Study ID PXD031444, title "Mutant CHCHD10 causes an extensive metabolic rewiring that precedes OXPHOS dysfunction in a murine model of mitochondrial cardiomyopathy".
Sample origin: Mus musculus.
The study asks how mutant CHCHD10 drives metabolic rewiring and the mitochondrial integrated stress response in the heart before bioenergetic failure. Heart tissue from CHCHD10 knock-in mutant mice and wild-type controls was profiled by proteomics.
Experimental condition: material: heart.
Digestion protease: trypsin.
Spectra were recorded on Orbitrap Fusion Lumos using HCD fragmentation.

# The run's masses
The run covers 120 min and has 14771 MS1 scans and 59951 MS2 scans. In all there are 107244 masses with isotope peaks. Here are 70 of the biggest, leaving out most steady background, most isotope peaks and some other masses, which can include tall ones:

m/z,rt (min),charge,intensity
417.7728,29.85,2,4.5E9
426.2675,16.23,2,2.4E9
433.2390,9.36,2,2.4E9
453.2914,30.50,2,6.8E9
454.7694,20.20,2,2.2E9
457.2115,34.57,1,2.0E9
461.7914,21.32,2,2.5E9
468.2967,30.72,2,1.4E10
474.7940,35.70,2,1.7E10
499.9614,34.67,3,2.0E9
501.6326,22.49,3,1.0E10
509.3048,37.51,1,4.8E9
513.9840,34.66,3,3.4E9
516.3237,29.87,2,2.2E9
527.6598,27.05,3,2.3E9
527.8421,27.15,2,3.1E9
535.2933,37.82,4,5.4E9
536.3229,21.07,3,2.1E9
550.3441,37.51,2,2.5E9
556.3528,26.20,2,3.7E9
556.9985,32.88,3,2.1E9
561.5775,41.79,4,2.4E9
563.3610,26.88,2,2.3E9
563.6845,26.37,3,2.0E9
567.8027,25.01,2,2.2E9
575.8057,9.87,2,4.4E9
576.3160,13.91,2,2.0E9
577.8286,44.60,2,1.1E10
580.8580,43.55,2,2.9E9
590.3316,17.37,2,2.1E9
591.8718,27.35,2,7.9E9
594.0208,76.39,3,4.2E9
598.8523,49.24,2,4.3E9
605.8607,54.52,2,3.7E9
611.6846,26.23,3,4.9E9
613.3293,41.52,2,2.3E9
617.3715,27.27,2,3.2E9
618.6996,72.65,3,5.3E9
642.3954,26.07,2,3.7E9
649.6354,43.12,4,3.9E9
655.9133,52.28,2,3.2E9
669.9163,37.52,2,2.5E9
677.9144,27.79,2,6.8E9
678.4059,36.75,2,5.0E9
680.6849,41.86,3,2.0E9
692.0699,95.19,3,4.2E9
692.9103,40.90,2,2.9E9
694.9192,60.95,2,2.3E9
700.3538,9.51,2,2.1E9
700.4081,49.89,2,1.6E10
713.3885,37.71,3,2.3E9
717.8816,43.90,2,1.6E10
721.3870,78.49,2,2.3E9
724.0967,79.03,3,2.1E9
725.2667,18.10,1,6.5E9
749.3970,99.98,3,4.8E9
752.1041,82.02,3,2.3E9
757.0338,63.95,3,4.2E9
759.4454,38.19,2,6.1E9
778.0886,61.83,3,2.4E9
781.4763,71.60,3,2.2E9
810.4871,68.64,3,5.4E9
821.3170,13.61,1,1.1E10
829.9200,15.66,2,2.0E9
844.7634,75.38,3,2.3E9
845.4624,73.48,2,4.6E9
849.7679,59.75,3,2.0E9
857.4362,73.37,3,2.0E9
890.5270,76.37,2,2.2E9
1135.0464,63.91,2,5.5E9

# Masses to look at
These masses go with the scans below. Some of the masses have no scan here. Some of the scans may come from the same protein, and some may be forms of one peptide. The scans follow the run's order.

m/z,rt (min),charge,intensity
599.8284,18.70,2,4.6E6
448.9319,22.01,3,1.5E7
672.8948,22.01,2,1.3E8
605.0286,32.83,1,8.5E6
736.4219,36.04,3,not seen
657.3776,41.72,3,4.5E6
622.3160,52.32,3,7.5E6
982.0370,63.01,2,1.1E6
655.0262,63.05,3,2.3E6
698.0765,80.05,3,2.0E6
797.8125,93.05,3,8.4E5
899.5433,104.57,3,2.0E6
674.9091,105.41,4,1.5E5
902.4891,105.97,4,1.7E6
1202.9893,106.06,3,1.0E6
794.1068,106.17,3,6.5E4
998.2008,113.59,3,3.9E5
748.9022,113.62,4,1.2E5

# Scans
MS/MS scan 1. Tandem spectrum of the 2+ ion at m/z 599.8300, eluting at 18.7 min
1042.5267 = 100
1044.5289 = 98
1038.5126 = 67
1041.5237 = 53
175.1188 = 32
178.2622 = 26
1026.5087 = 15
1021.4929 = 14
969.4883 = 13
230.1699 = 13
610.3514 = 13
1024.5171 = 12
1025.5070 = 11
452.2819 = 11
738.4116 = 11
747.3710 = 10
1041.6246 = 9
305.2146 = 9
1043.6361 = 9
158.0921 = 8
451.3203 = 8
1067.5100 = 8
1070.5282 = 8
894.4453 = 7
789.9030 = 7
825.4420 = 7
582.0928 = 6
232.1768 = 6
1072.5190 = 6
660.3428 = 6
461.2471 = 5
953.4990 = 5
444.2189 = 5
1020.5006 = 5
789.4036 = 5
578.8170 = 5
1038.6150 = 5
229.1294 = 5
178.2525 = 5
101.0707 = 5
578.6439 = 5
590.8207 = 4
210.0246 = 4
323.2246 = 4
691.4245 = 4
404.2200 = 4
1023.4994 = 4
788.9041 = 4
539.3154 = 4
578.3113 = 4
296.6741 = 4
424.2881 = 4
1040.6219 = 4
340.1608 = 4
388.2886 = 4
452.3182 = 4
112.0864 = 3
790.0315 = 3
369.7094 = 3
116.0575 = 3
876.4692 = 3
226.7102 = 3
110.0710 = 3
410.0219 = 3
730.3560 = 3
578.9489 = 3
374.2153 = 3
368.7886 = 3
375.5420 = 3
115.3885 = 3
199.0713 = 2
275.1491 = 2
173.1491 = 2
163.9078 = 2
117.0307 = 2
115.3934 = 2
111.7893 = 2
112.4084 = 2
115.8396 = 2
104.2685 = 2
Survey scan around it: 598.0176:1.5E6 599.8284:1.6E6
Ion assignments: 175.1188 (y1 +R) | 374.2153 (y3 +QA) | 461.2471 (y4 +S) | 660.3428 (y6 +AQ) | 747.3710 (y7 +S) | 452.2819 (b1 +[TMTpro]-F) | 539.3154 (b2 +S) | 610.3514 (b3 +A) | 738.4116 (b4 +Q) | 825.4420 (b5 +S) | 953.4990 (b6 +Q) | 158.0921 (y1-NH3) | 229.1294 (y2-NH3) | 444.2189 (y4-NH3) | 424.2881 (a1) | 590.8207 (prec-H2O^2+) | 101.0707 (imm Q) | 112.0864 (imm R-NH3) | 305.2146 (whole tag)
Best candidate: [TMTpro]-FSAQSQAR, confident
From: Peroxisomal membrane protein 11B (Pex11b, Q9Z210)

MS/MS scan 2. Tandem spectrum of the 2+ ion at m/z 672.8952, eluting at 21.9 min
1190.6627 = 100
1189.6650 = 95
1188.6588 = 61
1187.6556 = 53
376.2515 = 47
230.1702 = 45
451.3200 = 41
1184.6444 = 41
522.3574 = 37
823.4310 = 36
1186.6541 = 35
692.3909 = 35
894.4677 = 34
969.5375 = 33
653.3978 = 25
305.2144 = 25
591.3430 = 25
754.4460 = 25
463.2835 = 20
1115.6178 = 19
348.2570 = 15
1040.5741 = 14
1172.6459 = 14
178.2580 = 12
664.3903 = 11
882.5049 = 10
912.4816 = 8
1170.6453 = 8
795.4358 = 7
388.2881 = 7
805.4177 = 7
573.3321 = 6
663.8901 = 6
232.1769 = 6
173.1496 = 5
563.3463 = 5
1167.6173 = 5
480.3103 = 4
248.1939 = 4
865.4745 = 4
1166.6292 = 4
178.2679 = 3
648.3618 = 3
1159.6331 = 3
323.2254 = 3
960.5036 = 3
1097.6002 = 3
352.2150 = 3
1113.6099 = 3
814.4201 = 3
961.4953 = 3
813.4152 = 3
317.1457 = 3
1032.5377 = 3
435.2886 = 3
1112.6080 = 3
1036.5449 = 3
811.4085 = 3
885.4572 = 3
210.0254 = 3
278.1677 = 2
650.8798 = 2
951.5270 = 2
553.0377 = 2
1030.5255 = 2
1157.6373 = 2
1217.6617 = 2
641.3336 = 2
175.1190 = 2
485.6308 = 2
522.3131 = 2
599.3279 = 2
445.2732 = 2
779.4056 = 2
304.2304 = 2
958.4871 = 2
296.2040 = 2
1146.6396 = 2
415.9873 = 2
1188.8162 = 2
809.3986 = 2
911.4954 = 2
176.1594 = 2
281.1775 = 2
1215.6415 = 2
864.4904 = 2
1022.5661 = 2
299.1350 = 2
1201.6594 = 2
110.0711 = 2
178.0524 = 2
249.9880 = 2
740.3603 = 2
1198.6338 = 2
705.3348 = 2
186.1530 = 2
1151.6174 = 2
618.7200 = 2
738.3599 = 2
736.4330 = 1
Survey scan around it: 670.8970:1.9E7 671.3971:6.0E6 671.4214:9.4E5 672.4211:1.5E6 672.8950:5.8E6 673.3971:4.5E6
Ion assignments: 451.3200 (y1 +K[TMTpro]) | 522.3574 (y2 +A) | 653.3978 (y3 +M) | 754.4460 (y4 +T) | 882.5049 (y5 +Q) | 969.5375 (y6 +S) | 376.2515 (b1 +[TMTpro]-A) | 463.2835 (b2 +S) | 591.3430 (b3 +Q) | 692.3909 (b4 +T) | 823.4310 (b5 +M) | 894.4677 (b6 +A) | 736.4330 (y4-H2O) | 864.4904 (y5-H2O) | 865.4745 (y5-NH3) | 951.5270 (y6-H2O) | 445.2732 (b2-H2O) | 573.3321 (b3-H2O) | 805.4177 (b5-H2O) | 348.2570 (a1) | 435.2886 (a2) | 563.3463 (a3) | 795.4358 (a5) | 663.8901 (prec-H2O^2+) | 299.1350 (internal SQT-H2O) | 317.1457 (internal SQT) | 305.2144 (whole tag)
Best candidate: [TMTpro]-ASQTMAK[TMTpro], confident
From: NADH-ubiquinone oxidoreductase 75 kDa subunit, mitochondrial (Ndufs1, Q91VD9)

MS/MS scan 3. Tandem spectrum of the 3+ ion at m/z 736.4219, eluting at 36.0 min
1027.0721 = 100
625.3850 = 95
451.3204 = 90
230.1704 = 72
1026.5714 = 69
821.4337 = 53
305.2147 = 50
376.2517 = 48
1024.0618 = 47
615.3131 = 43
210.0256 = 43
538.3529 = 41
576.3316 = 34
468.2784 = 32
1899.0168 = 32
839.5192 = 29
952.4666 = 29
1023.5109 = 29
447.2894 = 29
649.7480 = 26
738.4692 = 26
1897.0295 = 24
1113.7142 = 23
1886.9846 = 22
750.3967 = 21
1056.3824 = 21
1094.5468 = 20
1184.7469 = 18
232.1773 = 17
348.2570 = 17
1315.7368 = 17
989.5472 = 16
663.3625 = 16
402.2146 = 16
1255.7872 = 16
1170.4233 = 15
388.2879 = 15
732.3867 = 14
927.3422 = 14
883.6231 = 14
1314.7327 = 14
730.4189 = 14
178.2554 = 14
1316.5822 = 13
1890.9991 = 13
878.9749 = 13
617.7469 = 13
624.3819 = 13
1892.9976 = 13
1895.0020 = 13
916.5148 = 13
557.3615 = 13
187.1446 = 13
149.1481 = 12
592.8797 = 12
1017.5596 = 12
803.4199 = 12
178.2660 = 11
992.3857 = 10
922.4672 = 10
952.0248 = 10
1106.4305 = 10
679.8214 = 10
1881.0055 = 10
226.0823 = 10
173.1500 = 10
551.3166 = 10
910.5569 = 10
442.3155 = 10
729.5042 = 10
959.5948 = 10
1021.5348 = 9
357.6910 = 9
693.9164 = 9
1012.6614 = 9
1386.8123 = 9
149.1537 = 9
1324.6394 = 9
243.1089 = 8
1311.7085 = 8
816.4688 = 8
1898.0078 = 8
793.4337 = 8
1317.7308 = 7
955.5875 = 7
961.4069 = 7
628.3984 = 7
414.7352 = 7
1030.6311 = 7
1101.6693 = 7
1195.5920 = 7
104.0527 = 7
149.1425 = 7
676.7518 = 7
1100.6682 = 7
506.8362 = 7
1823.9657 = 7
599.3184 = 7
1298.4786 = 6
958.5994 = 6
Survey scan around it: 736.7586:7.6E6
Ion assignments: 451.3204 (y1 +K[TMTpro]) | 883.6231 (y2 +K[TMTpro]) | 442.3155 (y2^2+) | 1012.6614 (y3 +E) | 506.8362 (y3^2+) | 1113.7142 (y4 +T) | 557.3615 (y4^2+) | 1184.7469 (y5 +A) | 592.8797 (y5^2+) | 1255.7872 (y6 +A) | 628.3984 (y6^2+) | 693.9164 (y7^2+ +M) | 816.4688 (y10^2+ +SSA) | 916.5148 (y12^2+ +AE) | 376.2517 (b1 +[TMTpro]-A) | 447.2894 (b2 +A) | 576.3316 (b3 +E) | 663.3625 (b4 +S) | 750.3967 (b5 +S) | 821.4337 (b6 +A) | 952.4666 (b7 +M) | 1023.5109 (b8 +A) | 1094.5468 (b9 +A) | 1195.5920 (b10 +T) | 1324.6394 (b11 +E) | 878.9749 (b12^2+ +K[TMTpro]) | 732.3867 (b5-H2O) | 803.4199 (b6-H2O) | 348.2570 (a1) | 793.4337 (a6) | 730.4189 (prec-H2O^3+) | 104.0527 (imm M) | 305.2147 (whole tag)
Best candidate: [TMTpro]-AAESSAMAATEK[TMTpro]K[TMTpro], confident
From: NADH dehydrogenase [ubiquinone] 1 alpha subcomplex subunit 7 (Ndufa7, Q9Z1P6)

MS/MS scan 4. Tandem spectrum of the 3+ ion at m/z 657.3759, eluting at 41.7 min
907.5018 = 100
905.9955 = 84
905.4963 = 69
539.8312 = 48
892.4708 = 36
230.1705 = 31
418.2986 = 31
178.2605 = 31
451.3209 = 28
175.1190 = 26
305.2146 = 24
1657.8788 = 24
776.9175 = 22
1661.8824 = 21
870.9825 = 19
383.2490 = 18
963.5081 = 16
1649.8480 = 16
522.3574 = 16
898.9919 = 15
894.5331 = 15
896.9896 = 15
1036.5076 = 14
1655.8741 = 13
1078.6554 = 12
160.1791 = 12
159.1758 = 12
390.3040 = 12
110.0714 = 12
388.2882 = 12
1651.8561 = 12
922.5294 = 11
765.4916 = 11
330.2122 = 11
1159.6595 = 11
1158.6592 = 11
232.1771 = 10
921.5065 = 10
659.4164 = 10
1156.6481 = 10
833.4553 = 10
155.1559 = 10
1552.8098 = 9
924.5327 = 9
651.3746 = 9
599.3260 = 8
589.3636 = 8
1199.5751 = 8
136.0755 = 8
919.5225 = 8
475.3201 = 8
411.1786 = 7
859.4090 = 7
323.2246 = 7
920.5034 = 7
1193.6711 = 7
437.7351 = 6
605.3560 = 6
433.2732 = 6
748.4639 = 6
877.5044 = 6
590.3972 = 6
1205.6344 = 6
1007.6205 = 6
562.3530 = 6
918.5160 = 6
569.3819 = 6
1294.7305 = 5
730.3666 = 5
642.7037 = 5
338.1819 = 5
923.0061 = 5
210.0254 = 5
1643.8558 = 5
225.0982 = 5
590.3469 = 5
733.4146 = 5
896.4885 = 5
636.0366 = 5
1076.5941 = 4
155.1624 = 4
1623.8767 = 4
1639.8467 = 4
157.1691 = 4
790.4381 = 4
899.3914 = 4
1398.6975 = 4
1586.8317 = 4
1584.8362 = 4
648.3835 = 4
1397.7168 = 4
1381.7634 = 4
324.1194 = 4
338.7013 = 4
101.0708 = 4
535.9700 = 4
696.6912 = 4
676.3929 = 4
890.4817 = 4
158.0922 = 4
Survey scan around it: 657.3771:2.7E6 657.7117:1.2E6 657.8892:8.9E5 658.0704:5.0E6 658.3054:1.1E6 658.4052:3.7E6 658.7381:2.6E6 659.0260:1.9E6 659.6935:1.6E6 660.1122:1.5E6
Ion assignments: 175.1190 (y1 +R) | 765.4916 (y4 +SAK[TMTpro]) | 383.2490 (y4^2+) | 894.5331 (y5 +E) | 1007.6205 (y6 +L) | 1078.6554 (y7 +A) | 539.8312 (y7^2+) | 1294.7305 (y9 +TD) | 1381.7634 (y10 +S) | 776.9175 (y12^2+ +GN) | 418.2986 (b1 +[TMTpro]-L) | 475.3201 (b2 +G) | 589.3636 (b3 +N) | 676.3929 (b4 +S) | 892.4708 (b6 +TD) | 963.5081 (b7 +A) | 1076.5941 (b8 +L) | 1205.6344 (b9 +E) | 158.0922 (y1-NH3) | 590.3972 (y2-NH3) | 748.4639 (y4-NH3) | 877.5044 (y5-NH3) | 390.3040 (a1) | 651.3746 (prec-H2O^3+) | 305.2146 (whole tag)
Best candidate: [TMTpro]-LGNSTDALESAK[TMTpro]R, confident
From: Peroxisomal membrane protein 11B (Pex11b, Q9Z210)

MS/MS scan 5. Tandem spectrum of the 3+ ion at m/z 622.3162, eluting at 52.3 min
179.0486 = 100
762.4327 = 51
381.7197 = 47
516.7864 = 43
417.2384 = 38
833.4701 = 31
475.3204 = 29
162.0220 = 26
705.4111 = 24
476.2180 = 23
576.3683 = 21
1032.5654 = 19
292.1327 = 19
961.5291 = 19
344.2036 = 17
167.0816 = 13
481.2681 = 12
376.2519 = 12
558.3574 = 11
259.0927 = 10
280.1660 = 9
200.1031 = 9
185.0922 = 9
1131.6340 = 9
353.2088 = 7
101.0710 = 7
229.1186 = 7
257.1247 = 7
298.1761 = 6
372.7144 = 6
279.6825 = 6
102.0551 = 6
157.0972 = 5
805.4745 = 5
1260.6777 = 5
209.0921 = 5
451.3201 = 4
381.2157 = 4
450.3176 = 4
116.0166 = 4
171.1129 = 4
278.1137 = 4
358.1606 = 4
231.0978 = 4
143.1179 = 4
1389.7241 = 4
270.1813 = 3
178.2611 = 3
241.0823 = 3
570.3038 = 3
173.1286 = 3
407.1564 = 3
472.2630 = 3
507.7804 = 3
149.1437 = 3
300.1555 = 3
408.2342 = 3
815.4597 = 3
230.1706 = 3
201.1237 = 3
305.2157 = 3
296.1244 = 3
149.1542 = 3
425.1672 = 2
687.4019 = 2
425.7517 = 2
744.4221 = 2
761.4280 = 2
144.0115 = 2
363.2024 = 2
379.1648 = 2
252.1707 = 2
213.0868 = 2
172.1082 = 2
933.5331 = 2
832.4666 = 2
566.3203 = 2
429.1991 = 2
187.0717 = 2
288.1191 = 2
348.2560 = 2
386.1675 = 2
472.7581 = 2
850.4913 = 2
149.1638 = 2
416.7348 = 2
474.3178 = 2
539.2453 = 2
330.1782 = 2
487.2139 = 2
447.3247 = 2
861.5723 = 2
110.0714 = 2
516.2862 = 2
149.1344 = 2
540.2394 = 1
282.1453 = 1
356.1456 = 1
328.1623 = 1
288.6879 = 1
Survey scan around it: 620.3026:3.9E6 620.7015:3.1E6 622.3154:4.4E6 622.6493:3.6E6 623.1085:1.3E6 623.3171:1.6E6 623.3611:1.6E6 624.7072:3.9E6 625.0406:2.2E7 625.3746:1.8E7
Ion assignments: 179.0486 (y1 +C[Carbamidomethyl]) | 292.1327 (y2 +I) | 379.1648 (y3 +S) | 476.2180 (y4 +P) | 376.2519 (b1 +[TMTpro]-A) | 475.3204 (b2 +V) | 576.3683 (b3 +T) | 705.4111 (b4 +E) | 762.4327 (b5 +G) | 833.4701 (b6 +A) | 961.5291 (b7 +Q) | 1032.5654 (b8 +A) | 1131.6340 (b9 +V) | 1260.6777 (b10 +E) | 1389.7241 (b11 +E) | 558.3574 (b3-H2O) | 687.4019 (b4-H2O) | 744.4221 (b5-H2O) | 815.4597 (b6-H2O) | 348.2560 (a1) | 447.3247 (a2) | 805.4745 (a6) | 933.5331 (a7) | 143.1179 (internal AV-CO) | 157.0972 (internal PS-CO) | 167.0816 (internal PS-H2O) | 171.1129 (internal AV) | 172.1082 (internal AQ-CO) | 173.1286 (internal VT-CO) | 185.0922 (internal PS) | 187.0717 (internal EG) | 200.1031 (internal AQ) | 201.1237 (internal VT) | 213.0868 (internal TE-H2O) | 229.1186 (internal VE) | 231.0978 (internal TE) | 241.0823 (internal EE-H2O) | 257.1247 (internal GAQ) | 259.0927 (internal EE) | 280.1660 (internal PSI-H2O) | 282.1453 (internal AVE-H2O) | 288.1191 (internal TEG) | 298.1761 (internal PSI) | 300.1555 (internal AVE) | 328.1623 (internal GAQA) | 356.1456 (internal EEP) | 358.1606 (internal VEE) | 386.1675 (internal EGAQ) | 429.1991 (internal AVEE) | 101.0710 (imm Q) | 102.0551 (imm E) | 305.2157 (whole tag)
Best candidate: [TMTpro]-AVTEGAQAVEEPSIC[Carbamidomethyl], confident
From: NADH-ubiquinone oxidoreductase 75 kDa subunit, mitochondrial (Ndufs1, Q91VD9)

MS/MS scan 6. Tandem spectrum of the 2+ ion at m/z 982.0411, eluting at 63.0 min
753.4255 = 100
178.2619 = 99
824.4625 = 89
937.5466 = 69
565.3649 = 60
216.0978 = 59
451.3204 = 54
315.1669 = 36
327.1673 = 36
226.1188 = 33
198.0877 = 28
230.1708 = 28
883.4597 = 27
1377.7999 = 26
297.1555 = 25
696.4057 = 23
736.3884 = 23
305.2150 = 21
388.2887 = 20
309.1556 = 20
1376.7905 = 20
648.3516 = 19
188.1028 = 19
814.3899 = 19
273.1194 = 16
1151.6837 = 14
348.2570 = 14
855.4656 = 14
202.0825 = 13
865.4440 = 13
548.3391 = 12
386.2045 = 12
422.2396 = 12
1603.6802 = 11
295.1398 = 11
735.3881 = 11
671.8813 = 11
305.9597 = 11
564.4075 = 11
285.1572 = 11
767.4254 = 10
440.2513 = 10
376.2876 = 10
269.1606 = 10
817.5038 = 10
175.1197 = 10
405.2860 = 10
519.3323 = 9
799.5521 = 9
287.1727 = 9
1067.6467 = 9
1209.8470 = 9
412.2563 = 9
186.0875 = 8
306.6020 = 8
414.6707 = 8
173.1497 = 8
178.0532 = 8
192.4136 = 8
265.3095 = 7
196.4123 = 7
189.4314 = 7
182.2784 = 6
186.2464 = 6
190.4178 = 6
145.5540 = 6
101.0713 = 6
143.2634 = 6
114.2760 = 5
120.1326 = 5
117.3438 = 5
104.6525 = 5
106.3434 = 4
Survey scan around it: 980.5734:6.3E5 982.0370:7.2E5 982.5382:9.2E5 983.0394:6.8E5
Ion assignments: 451.3204 (y1 +K[TMTpro]) | 565.3649 (y2 +N) | 696.4057 (y3 +M) | 753.4255 (y4 +G) | 824.4625 (y5 +A) | 937.5466 (y6 +L) | 1151.6837 (y8 +TL) | 1376.7905 (y10 +PQ) | 216.0978 (b2 +NT) | 315.1669 (b3 +V) | 386.2045 (b4 +A) | 548.3391 (y2-NH3) | 198.0877 (b2-H2O) | 297.1555 (b3-H2O) | 188.1028 (a2) | 287.1727 (a3) | 186.0875 (internal AN) | 202.0825 (internal NS) | 226.1188 (internal PQ) | 273.1194 (internal ANS) | 285.1572 (internal VAN) | 309.1556 (internal PQT-H2O) | 327.1673 (internal PQT) | 440.2513 (internal PQTL) | 101.0713 (imm Q) | 305.2150 (whole tag) | 1377.7999 (y10 M+1)
Best candidate: NTVANSPQTLLAGMNK[TMTpro], fairly confident
From: ATP-binding cassette sub-family E member 1 (Abce1, P61222)

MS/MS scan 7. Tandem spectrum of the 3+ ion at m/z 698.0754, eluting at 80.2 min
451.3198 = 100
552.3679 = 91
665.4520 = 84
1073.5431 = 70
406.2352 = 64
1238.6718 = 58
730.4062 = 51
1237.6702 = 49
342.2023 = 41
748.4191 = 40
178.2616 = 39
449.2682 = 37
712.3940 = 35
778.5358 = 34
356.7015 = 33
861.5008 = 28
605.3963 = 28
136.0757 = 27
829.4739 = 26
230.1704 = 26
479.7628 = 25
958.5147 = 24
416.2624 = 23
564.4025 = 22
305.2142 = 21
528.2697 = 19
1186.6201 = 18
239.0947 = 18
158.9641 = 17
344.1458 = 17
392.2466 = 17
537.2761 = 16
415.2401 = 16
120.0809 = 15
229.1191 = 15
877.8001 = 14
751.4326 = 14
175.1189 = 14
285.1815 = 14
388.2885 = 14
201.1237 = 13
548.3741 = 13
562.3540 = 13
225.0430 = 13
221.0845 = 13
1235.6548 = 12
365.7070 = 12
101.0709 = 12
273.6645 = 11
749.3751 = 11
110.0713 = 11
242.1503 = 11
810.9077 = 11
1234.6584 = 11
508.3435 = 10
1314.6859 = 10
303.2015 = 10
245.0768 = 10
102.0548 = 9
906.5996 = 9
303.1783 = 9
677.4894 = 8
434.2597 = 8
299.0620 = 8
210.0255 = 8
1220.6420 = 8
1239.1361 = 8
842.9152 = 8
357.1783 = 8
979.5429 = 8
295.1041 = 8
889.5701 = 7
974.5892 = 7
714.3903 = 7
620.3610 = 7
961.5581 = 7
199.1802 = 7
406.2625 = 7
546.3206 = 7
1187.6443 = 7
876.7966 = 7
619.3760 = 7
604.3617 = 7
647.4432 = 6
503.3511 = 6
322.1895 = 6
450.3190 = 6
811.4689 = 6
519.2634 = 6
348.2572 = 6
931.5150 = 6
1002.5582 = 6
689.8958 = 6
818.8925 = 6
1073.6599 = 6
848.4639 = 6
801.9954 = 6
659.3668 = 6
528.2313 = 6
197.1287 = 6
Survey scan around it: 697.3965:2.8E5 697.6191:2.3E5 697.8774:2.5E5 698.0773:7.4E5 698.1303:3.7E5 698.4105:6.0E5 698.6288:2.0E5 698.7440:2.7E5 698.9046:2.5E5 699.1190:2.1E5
Ion assignments: 451.3198 (y1 +K[TMTpro]) | 552.3679 (y2 +T) | 665.4520 (y3 +L) | 778.5358 (y4 +I) | 906.5996 (y5 +Q) | 392.2466 (b1 +[TMTpro]-S) | 449.2682 (b2 +G) | 546.3206 (b3 +P) | 730.4062 (b5 +PS) | 829.4739 (b6 +V) | 958.5147 (b7 +E) | 1073.5431 (b8 +D) | 1186.6201 (b9 +L) | 1314.6859 (b10 +Q) | 647.4432 (y3-H2O) | 889.5701 (y5-NH3) | 712.3940 (b5-H2O) | 811.4689 (b6-H2O) | 344.1458 (internal VED) | 357.1783 (internal DLQ) | 528.2313 (internal PSVED) | 101.0709 (imm Q) | 102.0548 (imm E) | 305.2142 (whole tag)
Best candidate: [TMTpro]-SGPPSVEDLQILTK[TMTpro], confident
From: Fasciculation and elongation protein zeta-2 (Fez2, Q6TYB5)

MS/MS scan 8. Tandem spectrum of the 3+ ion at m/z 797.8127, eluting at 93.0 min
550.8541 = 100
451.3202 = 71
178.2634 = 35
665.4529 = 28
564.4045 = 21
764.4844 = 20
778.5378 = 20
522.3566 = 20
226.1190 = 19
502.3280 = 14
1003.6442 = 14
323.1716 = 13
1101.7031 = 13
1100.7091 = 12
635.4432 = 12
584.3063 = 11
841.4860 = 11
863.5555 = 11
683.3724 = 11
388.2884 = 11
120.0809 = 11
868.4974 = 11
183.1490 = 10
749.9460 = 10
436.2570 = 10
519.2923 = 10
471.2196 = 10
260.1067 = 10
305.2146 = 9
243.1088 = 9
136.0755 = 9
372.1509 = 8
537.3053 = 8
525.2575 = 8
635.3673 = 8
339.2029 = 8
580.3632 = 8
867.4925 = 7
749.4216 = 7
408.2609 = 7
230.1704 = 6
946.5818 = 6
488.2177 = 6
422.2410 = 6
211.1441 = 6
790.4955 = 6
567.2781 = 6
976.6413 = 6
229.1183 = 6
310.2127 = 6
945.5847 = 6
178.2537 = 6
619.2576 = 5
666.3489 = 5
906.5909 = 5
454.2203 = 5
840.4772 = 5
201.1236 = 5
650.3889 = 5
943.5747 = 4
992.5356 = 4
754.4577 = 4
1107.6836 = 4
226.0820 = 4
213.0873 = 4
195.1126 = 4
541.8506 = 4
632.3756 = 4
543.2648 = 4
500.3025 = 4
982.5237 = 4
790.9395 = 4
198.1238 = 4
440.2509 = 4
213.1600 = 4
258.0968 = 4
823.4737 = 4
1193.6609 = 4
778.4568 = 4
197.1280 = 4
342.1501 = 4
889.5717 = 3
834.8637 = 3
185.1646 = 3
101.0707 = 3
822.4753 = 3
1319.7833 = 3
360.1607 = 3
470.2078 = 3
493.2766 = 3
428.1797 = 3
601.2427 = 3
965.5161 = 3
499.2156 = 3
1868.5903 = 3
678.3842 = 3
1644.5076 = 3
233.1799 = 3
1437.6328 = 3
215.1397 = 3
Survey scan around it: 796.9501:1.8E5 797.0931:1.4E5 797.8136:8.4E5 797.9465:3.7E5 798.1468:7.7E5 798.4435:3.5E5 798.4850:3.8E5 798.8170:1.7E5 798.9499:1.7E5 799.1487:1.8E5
Ion assignments: 451.3202 (y1 +K[TMTpro]) | 564.4045 (y2 +I) | 665.4529 (y3 +T) | 778.5378 (y4 +L) | 906.5909 (y5 +Q) | 1003.6442 (y6 +P) | 502.3280 (y6^2+) | 1100.7091 (y7 +P) | 550.8541 (y7^2+) | 213.1600 (b2 +LV) | 584.3063 (b5 +NQE) | 683.3724 (b6 +V) | 867.4925 (b8 +LA) | 982.5237 (b9 +D) | 889.5717 (y5-NH3) | 541.8506 (y7-H2O^2+) | 754.4577 (y11-NH3^2+) | 567.2781 (b5-NH3) | 666.3489 (b6-NH3) | 185.1646 (a2) | 310.2127 (internal PLV) | 323.1716 (internal PPQ) | 339.2029 (internal PQL) | 372.1509 (internal NQE) | 422.2410 (internal VPPQ) | 436.2570 (internal PPQL) | 440.2509 (internal PQLT) | 471.2196 (internal VNQE) | 537.3053 (internal PPQLT) | 632.3756 (internal PLVPPQ) | 650.3889 (internal PPQLTI) | 101.0707 (imm Q) | 305.2146 (whole tag) | 1101.7031 (y7 M+1)
Best candidate: LVNQEVLADPLVPPQLTIK[TMTpro], confident
From: NADH-ubiquinone oxidoreductase 75 kDa subunit, mitochondrial (Ndufs1, Q91VD9)

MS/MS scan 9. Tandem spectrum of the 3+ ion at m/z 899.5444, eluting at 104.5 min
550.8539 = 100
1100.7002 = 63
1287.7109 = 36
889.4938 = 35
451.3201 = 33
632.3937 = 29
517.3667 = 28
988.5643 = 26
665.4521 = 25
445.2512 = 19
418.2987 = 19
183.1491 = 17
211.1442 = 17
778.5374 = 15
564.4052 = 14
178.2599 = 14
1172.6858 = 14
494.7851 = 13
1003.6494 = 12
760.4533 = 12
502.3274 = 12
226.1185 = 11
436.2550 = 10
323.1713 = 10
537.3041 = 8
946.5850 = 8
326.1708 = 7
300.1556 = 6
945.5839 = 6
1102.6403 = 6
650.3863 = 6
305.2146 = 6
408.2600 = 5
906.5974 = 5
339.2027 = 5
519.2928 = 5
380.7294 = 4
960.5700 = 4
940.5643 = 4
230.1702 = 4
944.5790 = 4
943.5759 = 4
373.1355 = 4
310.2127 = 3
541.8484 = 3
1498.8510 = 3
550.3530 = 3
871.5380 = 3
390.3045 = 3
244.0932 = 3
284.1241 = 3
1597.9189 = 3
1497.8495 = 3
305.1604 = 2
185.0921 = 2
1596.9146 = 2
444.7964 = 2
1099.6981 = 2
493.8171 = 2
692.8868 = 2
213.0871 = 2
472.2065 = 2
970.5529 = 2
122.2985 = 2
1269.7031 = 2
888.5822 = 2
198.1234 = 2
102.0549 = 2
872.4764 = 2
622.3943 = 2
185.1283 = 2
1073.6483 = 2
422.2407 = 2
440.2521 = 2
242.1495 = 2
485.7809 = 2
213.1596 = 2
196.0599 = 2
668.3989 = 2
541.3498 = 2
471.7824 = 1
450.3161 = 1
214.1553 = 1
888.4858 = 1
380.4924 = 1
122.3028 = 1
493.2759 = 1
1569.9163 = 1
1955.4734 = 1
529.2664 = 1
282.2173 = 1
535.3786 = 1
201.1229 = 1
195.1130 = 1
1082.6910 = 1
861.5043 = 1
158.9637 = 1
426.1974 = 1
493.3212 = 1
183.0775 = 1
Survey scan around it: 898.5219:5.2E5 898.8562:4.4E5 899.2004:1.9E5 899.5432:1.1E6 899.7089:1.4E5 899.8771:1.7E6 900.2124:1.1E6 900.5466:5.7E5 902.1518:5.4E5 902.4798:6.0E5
Against scan 8, this peptide measures about 305.20 Da heavier. Recurring here: scan 8's y2, y3, y4, y5, y6, y6^2+, y7 and y7^2+. Shifted by that mass: scan 8's b5 to 889.4938, b6 to 988.5643, b8 to 1172.6858, b9 to 1287.7109.
Ion assignments: 451.3201 (y1 +K[TMTpro]) | 564.4052 (y2 +I) | 665.4521 (y3 +T) | 778.5374 (y4 +L) | 906.5974 (y5 +Q) | 1003.6494 (y6 +P) | 502.3274 (y6^2+) | 1100.7002 (y7 +P) | 550.8539 (y7^2+) | 418.2987 (b1 +[TMTpro]-L) | 517.3667 (b2 +V) | 632.3937 (b3 +N[Deamidated]) | 760.4533 (b4 +Q) | 889.4938 (b5 +E) | 988.5643 (b6 +V) | 1172.6858 (b8 +LA) | 1287.7109 (b9 +D) | 1497.8495 (b11 +PL) | 1596.9146 (b12 +V) | 888.5822 (y5-H2O) | 444.7964 (y5-H2O^2+) | 493.3212 (y6-H2O^2+) | 493.8171 (y6-NH3^2+) | 1082.6910 (y7-H2O) | 541.8484 (y7-H2O^2+) | 960.5700 (y15-NH3^2+) | 872.4764 (b5-NH3) | 970.5529 (b6-H2O) | 1269.7031 (b9-H2O) | 390.3045 (a1) | 861.5043 (a5) | 183.1491 (internal PL-CO) | 185.0921 (internal DP-CO) | 185.1283 (internal LA) | 195.1130 (internal PP) | 198.1234 (internal PQ-CO) | 211.1442 (internal PL) | 213.0871 (internal DP) | 213.1596 (internal VL) | 214.1553 (internal QL-CO) | 226.1185 (internal PQ) | 242.1495 (internal QL) | 244.0932 (internal N[Deamidated]Q) | 284.1241 (internal ADP) | 300.1556 (internal LAD) | 310.2127 (internal PLV) | 323.1713 (internal PPQ) | 326.1708 (internal DPL) | 339.2027 (internal PQL) | 373.1355 (internal N[Deamidated]QE) | 422.2407 (internal VPPQ) | 436.2550 (internal PPQL) | 440.2521 (internal PQLT) | 472.2065 (internal VN[Deamidated]QE) | 537.3041 (internal PPQLT) | 650.3863 (internal PPQLTI) | 102.0549 (imm E) | 305.2146 (whole tag) | 1498.8510 (b11 M+1) | 1597.9189 (b12 M+1)
Best candidate: [TMTpro]-LVN[Deamidated]QEVLADPLVPPQLTIK[TMTpro], confident
From: NADH-ubiquinone oxidoreductase 75 kDa subunit, mitochondrial (Ndufs1, Q91VD9)

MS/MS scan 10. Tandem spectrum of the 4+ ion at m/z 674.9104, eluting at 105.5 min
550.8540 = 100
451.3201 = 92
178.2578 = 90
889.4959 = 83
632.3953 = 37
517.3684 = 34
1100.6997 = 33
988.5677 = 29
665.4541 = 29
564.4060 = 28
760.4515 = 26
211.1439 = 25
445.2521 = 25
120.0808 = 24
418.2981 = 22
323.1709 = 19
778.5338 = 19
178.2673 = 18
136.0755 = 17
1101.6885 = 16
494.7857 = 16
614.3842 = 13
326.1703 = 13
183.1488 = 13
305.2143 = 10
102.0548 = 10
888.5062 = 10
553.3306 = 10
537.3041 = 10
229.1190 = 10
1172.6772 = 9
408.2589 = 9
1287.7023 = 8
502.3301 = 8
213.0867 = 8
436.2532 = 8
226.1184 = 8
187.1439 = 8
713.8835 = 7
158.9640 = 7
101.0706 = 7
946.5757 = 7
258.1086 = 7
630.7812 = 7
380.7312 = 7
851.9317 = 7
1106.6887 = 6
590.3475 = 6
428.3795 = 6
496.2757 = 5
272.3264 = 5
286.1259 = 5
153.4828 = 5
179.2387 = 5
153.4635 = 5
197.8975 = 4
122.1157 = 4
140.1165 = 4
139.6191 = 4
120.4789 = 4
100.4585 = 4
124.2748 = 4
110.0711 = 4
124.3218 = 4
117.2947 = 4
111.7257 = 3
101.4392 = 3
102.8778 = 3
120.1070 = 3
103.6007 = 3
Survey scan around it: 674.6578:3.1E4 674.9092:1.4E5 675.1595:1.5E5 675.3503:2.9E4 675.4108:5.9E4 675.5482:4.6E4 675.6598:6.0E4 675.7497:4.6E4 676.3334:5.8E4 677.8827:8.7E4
Same neutral mass as scan 9, in a different charge state. The peaks in common include that scan's b9, y1, y2, y3, y4, y6^2+, y7 and y7^2+.
Ion assignments: 451.3201 (y1 +K[TMTpro]) | 564.4060 (y2 +I) | 665.4541 (y3 +T) | 778.5338 (y4 +L) | 502.3301 (y6^2+ +PQ) | 1100.6997 (y7 +P) | 550.8540 (y7^2+) | 418.2981 (b1 +[TMTpro]-L) | 517.3684 (b2 +V) | 632.3953 (b3 +N[Deamidated]) | 760.4515 (b4 +Q) | 889.4959 (b5 +E) | 988.5677 (b6 +V) | 1172.6772 (b8 +LA) | 1287.7023 (b9 +D) | 614.3842 (b3-H2O) | 183.1488 (internal PL-CO) | 211.1439 (internal PL) | 213.0867 (internal DP) | 226.1184 (internal PQ) | 229.1190 (internal EV) | 258.1086 (internal QE) | 323.1709 (internal PPQ) | 326.1703 (internal DPL) | 436.2532 (internal PPQL) | 537.3041 (internal PPQLT) | 553.3306 (internal PQLTI) | 101.0706 (imm Q) | 102.0548 (imm E) | 305.2143 (whole tag)
Best candidate: [TMTpro]-LVN[Deamidated]QEVLADPLVPPQLTIK[TMTpro], confident
From: NADH-ubiquinone oxidoreductase 75 kDa subunit, mitochondrial (Ndufs1, Q91VD9)

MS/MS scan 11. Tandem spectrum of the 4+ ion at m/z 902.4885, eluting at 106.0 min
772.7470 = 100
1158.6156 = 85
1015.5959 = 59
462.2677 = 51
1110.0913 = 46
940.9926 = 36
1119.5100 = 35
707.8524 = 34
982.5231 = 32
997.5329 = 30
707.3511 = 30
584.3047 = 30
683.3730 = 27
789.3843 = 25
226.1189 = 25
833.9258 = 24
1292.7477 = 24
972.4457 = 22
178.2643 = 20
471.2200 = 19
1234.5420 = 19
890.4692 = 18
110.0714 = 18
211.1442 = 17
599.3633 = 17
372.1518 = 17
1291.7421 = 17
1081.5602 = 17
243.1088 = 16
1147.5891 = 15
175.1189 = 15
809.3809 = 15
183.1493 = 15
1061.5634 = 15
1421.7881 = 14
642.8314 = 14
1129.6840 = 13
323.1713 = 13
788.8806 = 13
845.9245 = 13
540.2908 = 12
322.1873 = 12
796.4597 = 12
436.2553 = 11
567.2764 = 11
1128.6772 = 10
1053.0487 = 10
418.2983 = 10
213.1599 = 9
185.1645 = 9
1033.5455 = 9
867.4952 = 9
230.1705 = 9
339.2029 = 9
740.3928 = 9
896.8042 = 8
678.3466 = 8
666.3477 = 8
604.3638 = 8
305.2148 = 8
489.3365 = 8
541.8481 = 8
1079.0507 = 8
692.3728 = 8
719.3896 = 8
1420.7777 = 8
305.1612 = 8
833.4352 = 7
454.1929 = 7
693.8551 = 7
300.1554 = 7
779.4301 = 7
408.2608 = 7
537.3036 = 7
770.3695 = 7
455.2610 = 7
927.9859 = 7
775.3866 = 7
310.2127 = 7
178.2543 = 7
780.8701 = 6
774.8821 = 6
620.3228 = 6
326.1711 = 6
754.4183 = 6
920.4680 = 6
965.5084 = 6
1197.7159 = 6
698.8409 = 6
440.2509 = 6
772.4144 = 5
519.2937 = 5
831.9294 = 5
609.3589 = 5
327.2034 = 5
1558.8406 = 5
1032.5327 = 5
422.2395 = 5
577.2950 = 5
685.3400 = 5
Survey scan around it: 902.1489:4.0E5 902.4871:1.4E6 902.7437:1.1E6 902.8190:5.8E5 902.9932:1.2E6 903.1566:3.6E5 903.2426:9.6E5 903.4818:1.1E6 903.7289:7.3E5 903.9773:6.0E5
Against scan 8, the neutral mass is about 1215.51 Da heavier. The peaks in common include that scan's b2, b5, b6, b8 and b9. Moved by the same mass, divided by the ion's charge: scan 8's y6^2+ to 1110.0913 (y16^2+ here), y7^2+ to 1158.6156 (y17^2+ here).
Ion assignments: 175.1189 (y1 +R) | 462.2677 (y4 +SIS) | 577.2950 (y5 +D) | 678.3466 (y6 +T) | 809.3809 (y7 +M) | 972.4457 (y8 +Y) | 1119.5100 (y9 +F) | 1234.5420 (y10 +D) | 833.9258 (y11^2+ +K[TMTpro]) | 890.4692 (y12^2+ +I) | 940.9926 (y13^2+ +T) | 997.5329 (y14^2+ +L) | 1061.5634 (y15^2+ +Q) | 1110.0913 (y16^2+ +P) | 740.3928 (y16^3+) | 1158.6156 (y17^2+ +P) | 772.7470 (y17^3+) | 213.1599 (b2 +LV) | 327.2034 (b3 +N) | 455.2610 (b4 +Q) | 584.3047 (b5 +E) | 683.3730 (b6 +V) | 796.4597 (b7 +L) | 867.4952 (b8 +A) | 982.5231 (b9 +D) | 1053.0487 (y15-NH3^2+) | 567.2764 (b5-NH3) | 666.3477 (b6-NH3) | 779.4301 (b7-NH3) | 185.1645 (a2) | 183.1493 (internal PL-CO) | 211.1442 (internal PL) | 226.1189 (internal PQ) | 243.1088 (internal NQ) | 300.1554 (internal LAD) | 310.2127 (internal PLV) | 323.1713 (internal PPQ) | 326.1711 (internal DPL) | 339.2029 (internal PQL) | 372.1518 (internal NQE) | 422.2395 (internal VPPQ) | 436.2553 (internal PPQL) | 440.2509 (internal PQLT) | 471.2200 (internal VNQE) | 537.3036 (internal PPQLT) | 305.2148 (whole tag)
Best candidate: LVNQEVLADPLVPPQLTIK[TMTpro]DFYMTDSISR, confident
From: NADH-ubiquinone oxidoreductase 75 kDa subunit, mitochondrial (Ndufs1, Q91VD9)

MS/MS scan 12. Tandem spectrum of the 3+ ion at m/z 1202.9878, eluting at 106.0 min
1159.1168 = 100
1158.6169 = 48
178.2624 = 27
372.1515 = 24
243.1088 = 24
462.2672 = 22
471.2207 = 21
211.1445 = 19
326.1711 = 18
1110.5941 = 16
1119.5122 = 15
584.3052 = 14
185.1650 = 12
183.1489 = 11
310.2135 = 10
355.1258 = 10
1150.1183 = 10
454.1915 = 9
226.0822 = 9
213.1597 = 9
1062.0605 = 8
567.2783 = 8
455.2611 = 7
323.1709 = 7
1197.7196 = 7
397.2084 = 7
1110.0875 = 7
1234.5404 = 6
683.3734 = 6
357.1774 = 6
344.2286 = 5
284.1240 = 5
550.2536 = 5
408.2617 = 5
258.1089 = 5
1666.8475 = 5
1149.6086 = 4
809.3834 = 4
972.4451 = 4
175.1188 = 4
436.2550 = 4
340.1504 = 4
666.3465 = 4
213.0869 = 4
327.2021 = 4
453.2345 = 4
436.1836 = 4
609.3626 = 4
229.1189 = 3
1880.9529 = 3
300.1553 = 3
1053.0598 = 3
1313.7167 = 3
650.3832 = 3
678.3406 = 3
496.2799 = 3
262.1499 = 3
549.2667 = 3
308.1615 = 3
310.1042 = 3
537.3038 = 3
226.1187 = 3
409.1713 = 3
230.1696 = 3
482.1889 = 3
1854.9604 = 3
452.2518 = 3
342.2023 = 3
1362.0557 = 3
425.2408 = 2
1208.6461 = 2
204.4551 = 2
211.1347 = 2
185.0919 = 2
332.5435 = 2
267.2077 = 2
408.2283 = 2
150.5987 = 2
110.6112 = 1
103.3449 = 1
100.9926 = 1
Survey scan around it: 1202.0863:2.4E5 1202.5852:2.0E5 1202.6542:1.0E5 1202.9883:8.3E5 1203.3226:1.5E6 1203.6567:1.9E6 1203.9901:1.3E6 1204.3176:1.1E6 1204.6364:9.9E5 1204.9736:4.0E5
Same neutral mass as scan 11, at another charge and at about the same time. The peaks in common include that scan's y4, y6, y7, y8, y9, y10, y16^2+ and y17^2+.
Ion assignments: 175.1188 (y1 +R) | 262.1499 (y2 +S) | 462.2672 (y4 +SI) | 678.3406 (y6 +TD) | 809.3834 (y7 +M) | 972.4451 (y8 +Y) | 1119.5122 (y9 +F) | 1234.5404 (y10 +D) | 1666.8475 (y11 +K[TMTpro]) | 1110.0875 (y16^2+) | 1158.6169 (y17^2+ +P) | 213.1597 (b2 +LV) | 327.2021 (b3 +N) | 455.2611 (b4 +Q) | 584.3052 (b5 +E) | 683.3734 (b6 +V) | 1149.6086 (y17-H2O^2+) | 567.2783 (b5-NH3) | 666.3465 (b6-NH3) | 185.1650 (a2) | 284.1240 (internal ADP) | 300.1553 (internal LAD) | 310.2135 (internal PLV) | 323.1709 (internal PPQ) | 326.1711 (internal DPL) | 342.2023 (internal EVL) | 357.1774 (internal QEV) | 372.1515 (internal NQE) | 397.2084 (internal LADP) | 425.2408 (internal DPLV) | 436.2550 (internal PPQL) | 471.2207 (internal VNQE) | 537.3038 (internal PPQLT) | 650.3832 (internal PPQLTI) | 1110.5941 (y16^2+ M+1) | 1150.1183 (y17-H2O^2+ M+1) | 1159.1168 (y17^2+ M+1)
Best candidate: LVNQEVLADPLVPPQLTIK[TMTpro]DFYMTDSISR, confident
From: NADH-ubiquinone oxidoreductase 75 kDa subunit, mitochondrial (Ndufs1, Q91VD9)

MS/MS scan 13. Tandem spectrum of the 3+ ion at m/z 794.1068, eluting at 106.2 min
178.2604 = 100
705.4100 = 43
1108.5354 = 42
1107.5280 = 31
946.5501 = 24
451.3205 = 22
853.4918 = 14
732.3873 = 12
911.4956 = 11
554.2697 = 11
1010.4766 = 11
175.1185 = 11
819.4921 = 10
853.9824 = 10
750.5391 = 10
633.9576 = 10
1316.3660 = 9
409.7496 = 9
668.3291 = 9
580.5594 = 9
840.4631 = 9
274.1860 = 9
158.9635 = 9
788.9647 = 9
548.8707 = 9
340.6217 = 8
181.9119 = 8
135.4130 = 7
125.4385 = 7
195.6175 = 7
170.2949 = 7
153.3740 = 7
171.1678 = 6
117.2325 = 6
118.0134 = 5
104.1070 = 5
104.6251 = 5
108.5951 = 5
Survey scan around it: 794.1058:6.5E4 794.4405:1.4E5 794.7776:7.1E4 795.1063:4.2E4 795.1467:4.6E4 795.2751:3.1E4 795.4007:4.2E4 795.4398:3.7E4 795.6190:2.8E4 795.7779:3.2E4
Ion assignments: 175.1185 (y1 +R) | 274.1860 (y2 +V) | 732.3873 (y6) | 1010.4766 (y8 +YD) | 1107.5280 (y9 +P) | 554.2697 (y9^2+) | 705.4100 (b4) | 946.5501 (b7 +IAG) | 1108.5354 (y9 M+1)
Best candidate: [TMTpro]-ALSEIAGITLPYDTLDQ[Deamidated]VR, fairly confident
From: NADH-ubiquinone oxidoreductase 75 kDa subunit, mitochondrial (Ndufs1, Q91VD9)

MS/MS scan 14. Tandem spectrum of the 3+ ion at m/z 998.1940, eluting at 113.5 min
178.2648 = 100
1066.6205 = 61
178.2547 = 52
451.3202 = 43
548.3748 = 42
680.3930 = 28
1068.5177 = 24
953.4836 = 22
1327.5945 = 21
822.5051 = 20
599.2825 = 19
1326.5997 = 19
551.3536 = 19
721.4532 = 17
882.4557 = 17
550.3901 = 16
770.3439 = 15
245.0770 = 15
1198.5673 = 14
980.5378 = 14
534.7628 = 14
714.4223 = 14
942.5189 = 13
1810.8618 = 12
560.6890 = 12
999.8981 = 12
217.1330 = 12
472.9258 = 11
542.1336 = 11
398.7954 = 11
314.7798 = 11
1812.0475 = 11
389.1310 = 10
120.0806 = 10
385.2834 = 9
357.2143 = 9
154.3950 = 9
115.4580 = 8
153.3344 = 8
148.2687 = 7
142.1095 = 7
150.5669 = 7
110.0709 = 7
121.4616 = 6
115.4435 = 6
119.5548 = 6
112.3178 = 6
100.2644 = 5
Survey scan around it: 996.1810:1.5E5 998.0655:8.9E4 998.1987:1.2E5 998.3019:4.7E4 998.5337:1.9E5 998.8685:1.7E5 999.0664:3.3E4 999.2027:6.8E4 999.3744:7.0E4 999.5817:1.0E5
Ion assignments: 451.3202 (y1 +K[TMTpro]) | 550.3901 (y2 +V) | 721.4532 (y4 +GN) | 822.5051 (y5 +T) | 1066.6205 (y7 +PF) | 551.3536 (b2 +[TMTpro]-FV) | 680.3930 (b3 +E) | 882.4557 (b5 +SD) | 953.4836 (b6 +A) | 1068.5177 (b7 +D) | 1326.5997 (b9 +EE) | 389.1310 (internal SDAD) | 120.0806 (imm F) | 1327.5945 (b9 M+1)
Best candidate: [TMTpro]-FVESDADEELLFNIPFTGNVK[TMTpro], fairly confident
From: PITH domain-containing protein 1 (Pithd1, Q8BWR2)

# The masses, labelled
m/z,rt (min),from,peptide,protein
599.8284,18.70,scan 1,[TMTpro]-FSAQSQAR,Pex11b
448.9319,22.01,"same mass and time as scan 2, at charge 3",[TMTpro]-ASQTMAK[TMTpro],Ndufs1
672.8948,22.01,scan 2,[TMTpro]-ASQTMAK[TMTpro],Ndufs1
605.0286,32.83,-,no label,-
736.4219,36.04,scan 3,[TMTpro]-AAESSAMAATEK[TMTpro]K[TMTpro],Ndufa7
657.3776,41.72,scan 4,[TMTpro]-LGNSTDALESAK[TMTpro]R,Pex11b
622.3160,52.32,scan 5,[TMTpro]-AVTEGAQAVEEPSIC[Carbamidomethyl],Ndufs1
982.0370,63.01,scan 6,NTVANSPQTLLAGMNK[TMTpro],Abce1
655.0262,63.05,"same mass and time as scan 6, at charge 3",NTVANSPQTLLAGMNK[TMTpro],Abce1
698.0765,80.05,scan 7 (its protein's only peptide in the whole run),[TMTpro]-SGPPSVEDLQILTK[TMTpro],Fez2 (rests on one peptide)
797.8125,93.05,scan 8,LVNQEVLADPLVPPQLTIK[TMTpro],Ndufs1
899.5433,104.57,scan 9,[TMTpro]-LVN[Deamidated]QEVLADPLVPPQLTIK[TMTpro],Ndufs1
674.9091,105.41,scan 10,[TMTpro]-LVN[Deamidated]QEVLADPLVPPQLTIK[TMTpro],Ndufs1
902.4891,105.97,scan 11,LVNQEVLADPLVPPQLTIK[TMTpro]DFYMTDSISR,Ndufs1
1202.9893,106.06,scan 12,LVNQEVLADPLVPPQLTIK[TMTpro]DFYMTDSISR,Ndufs1
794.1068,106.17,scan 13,[TMTpro]-ALSEIAGITLPYDTLDQ[Deamidated]VR,Ndufs1
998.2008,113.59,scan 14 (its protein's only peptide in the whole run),[TMTpro]-FVESDADEELLFNIPFTGNVK[TMTpro],Pithd1 (rests on one peptide)
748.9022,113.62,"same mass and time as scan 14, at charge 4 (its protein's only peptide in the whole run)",[TMTpro]-FVESDADEELLFNIPFTGNVK[TMTpro],Pithd1 (rests on one peptide)

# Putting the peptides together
- Scans 1 and 4: 2 peptides of Peroxisomal membrane protein 11B (Pex11b, Q9Z210). These scans cover residues 7-14 and 61-73 of its 259 residues.
- Scans 2, 5, 8, 9, 10, 11, 12 and 13: 5 peptides of NADH-ubiquinone oxidoreductase 75 kDa subunit, mitochondrial (Ndufs1, Q91VD9). These scans cover residues 625-643, 674-709 and 713-727 of its 727 residues.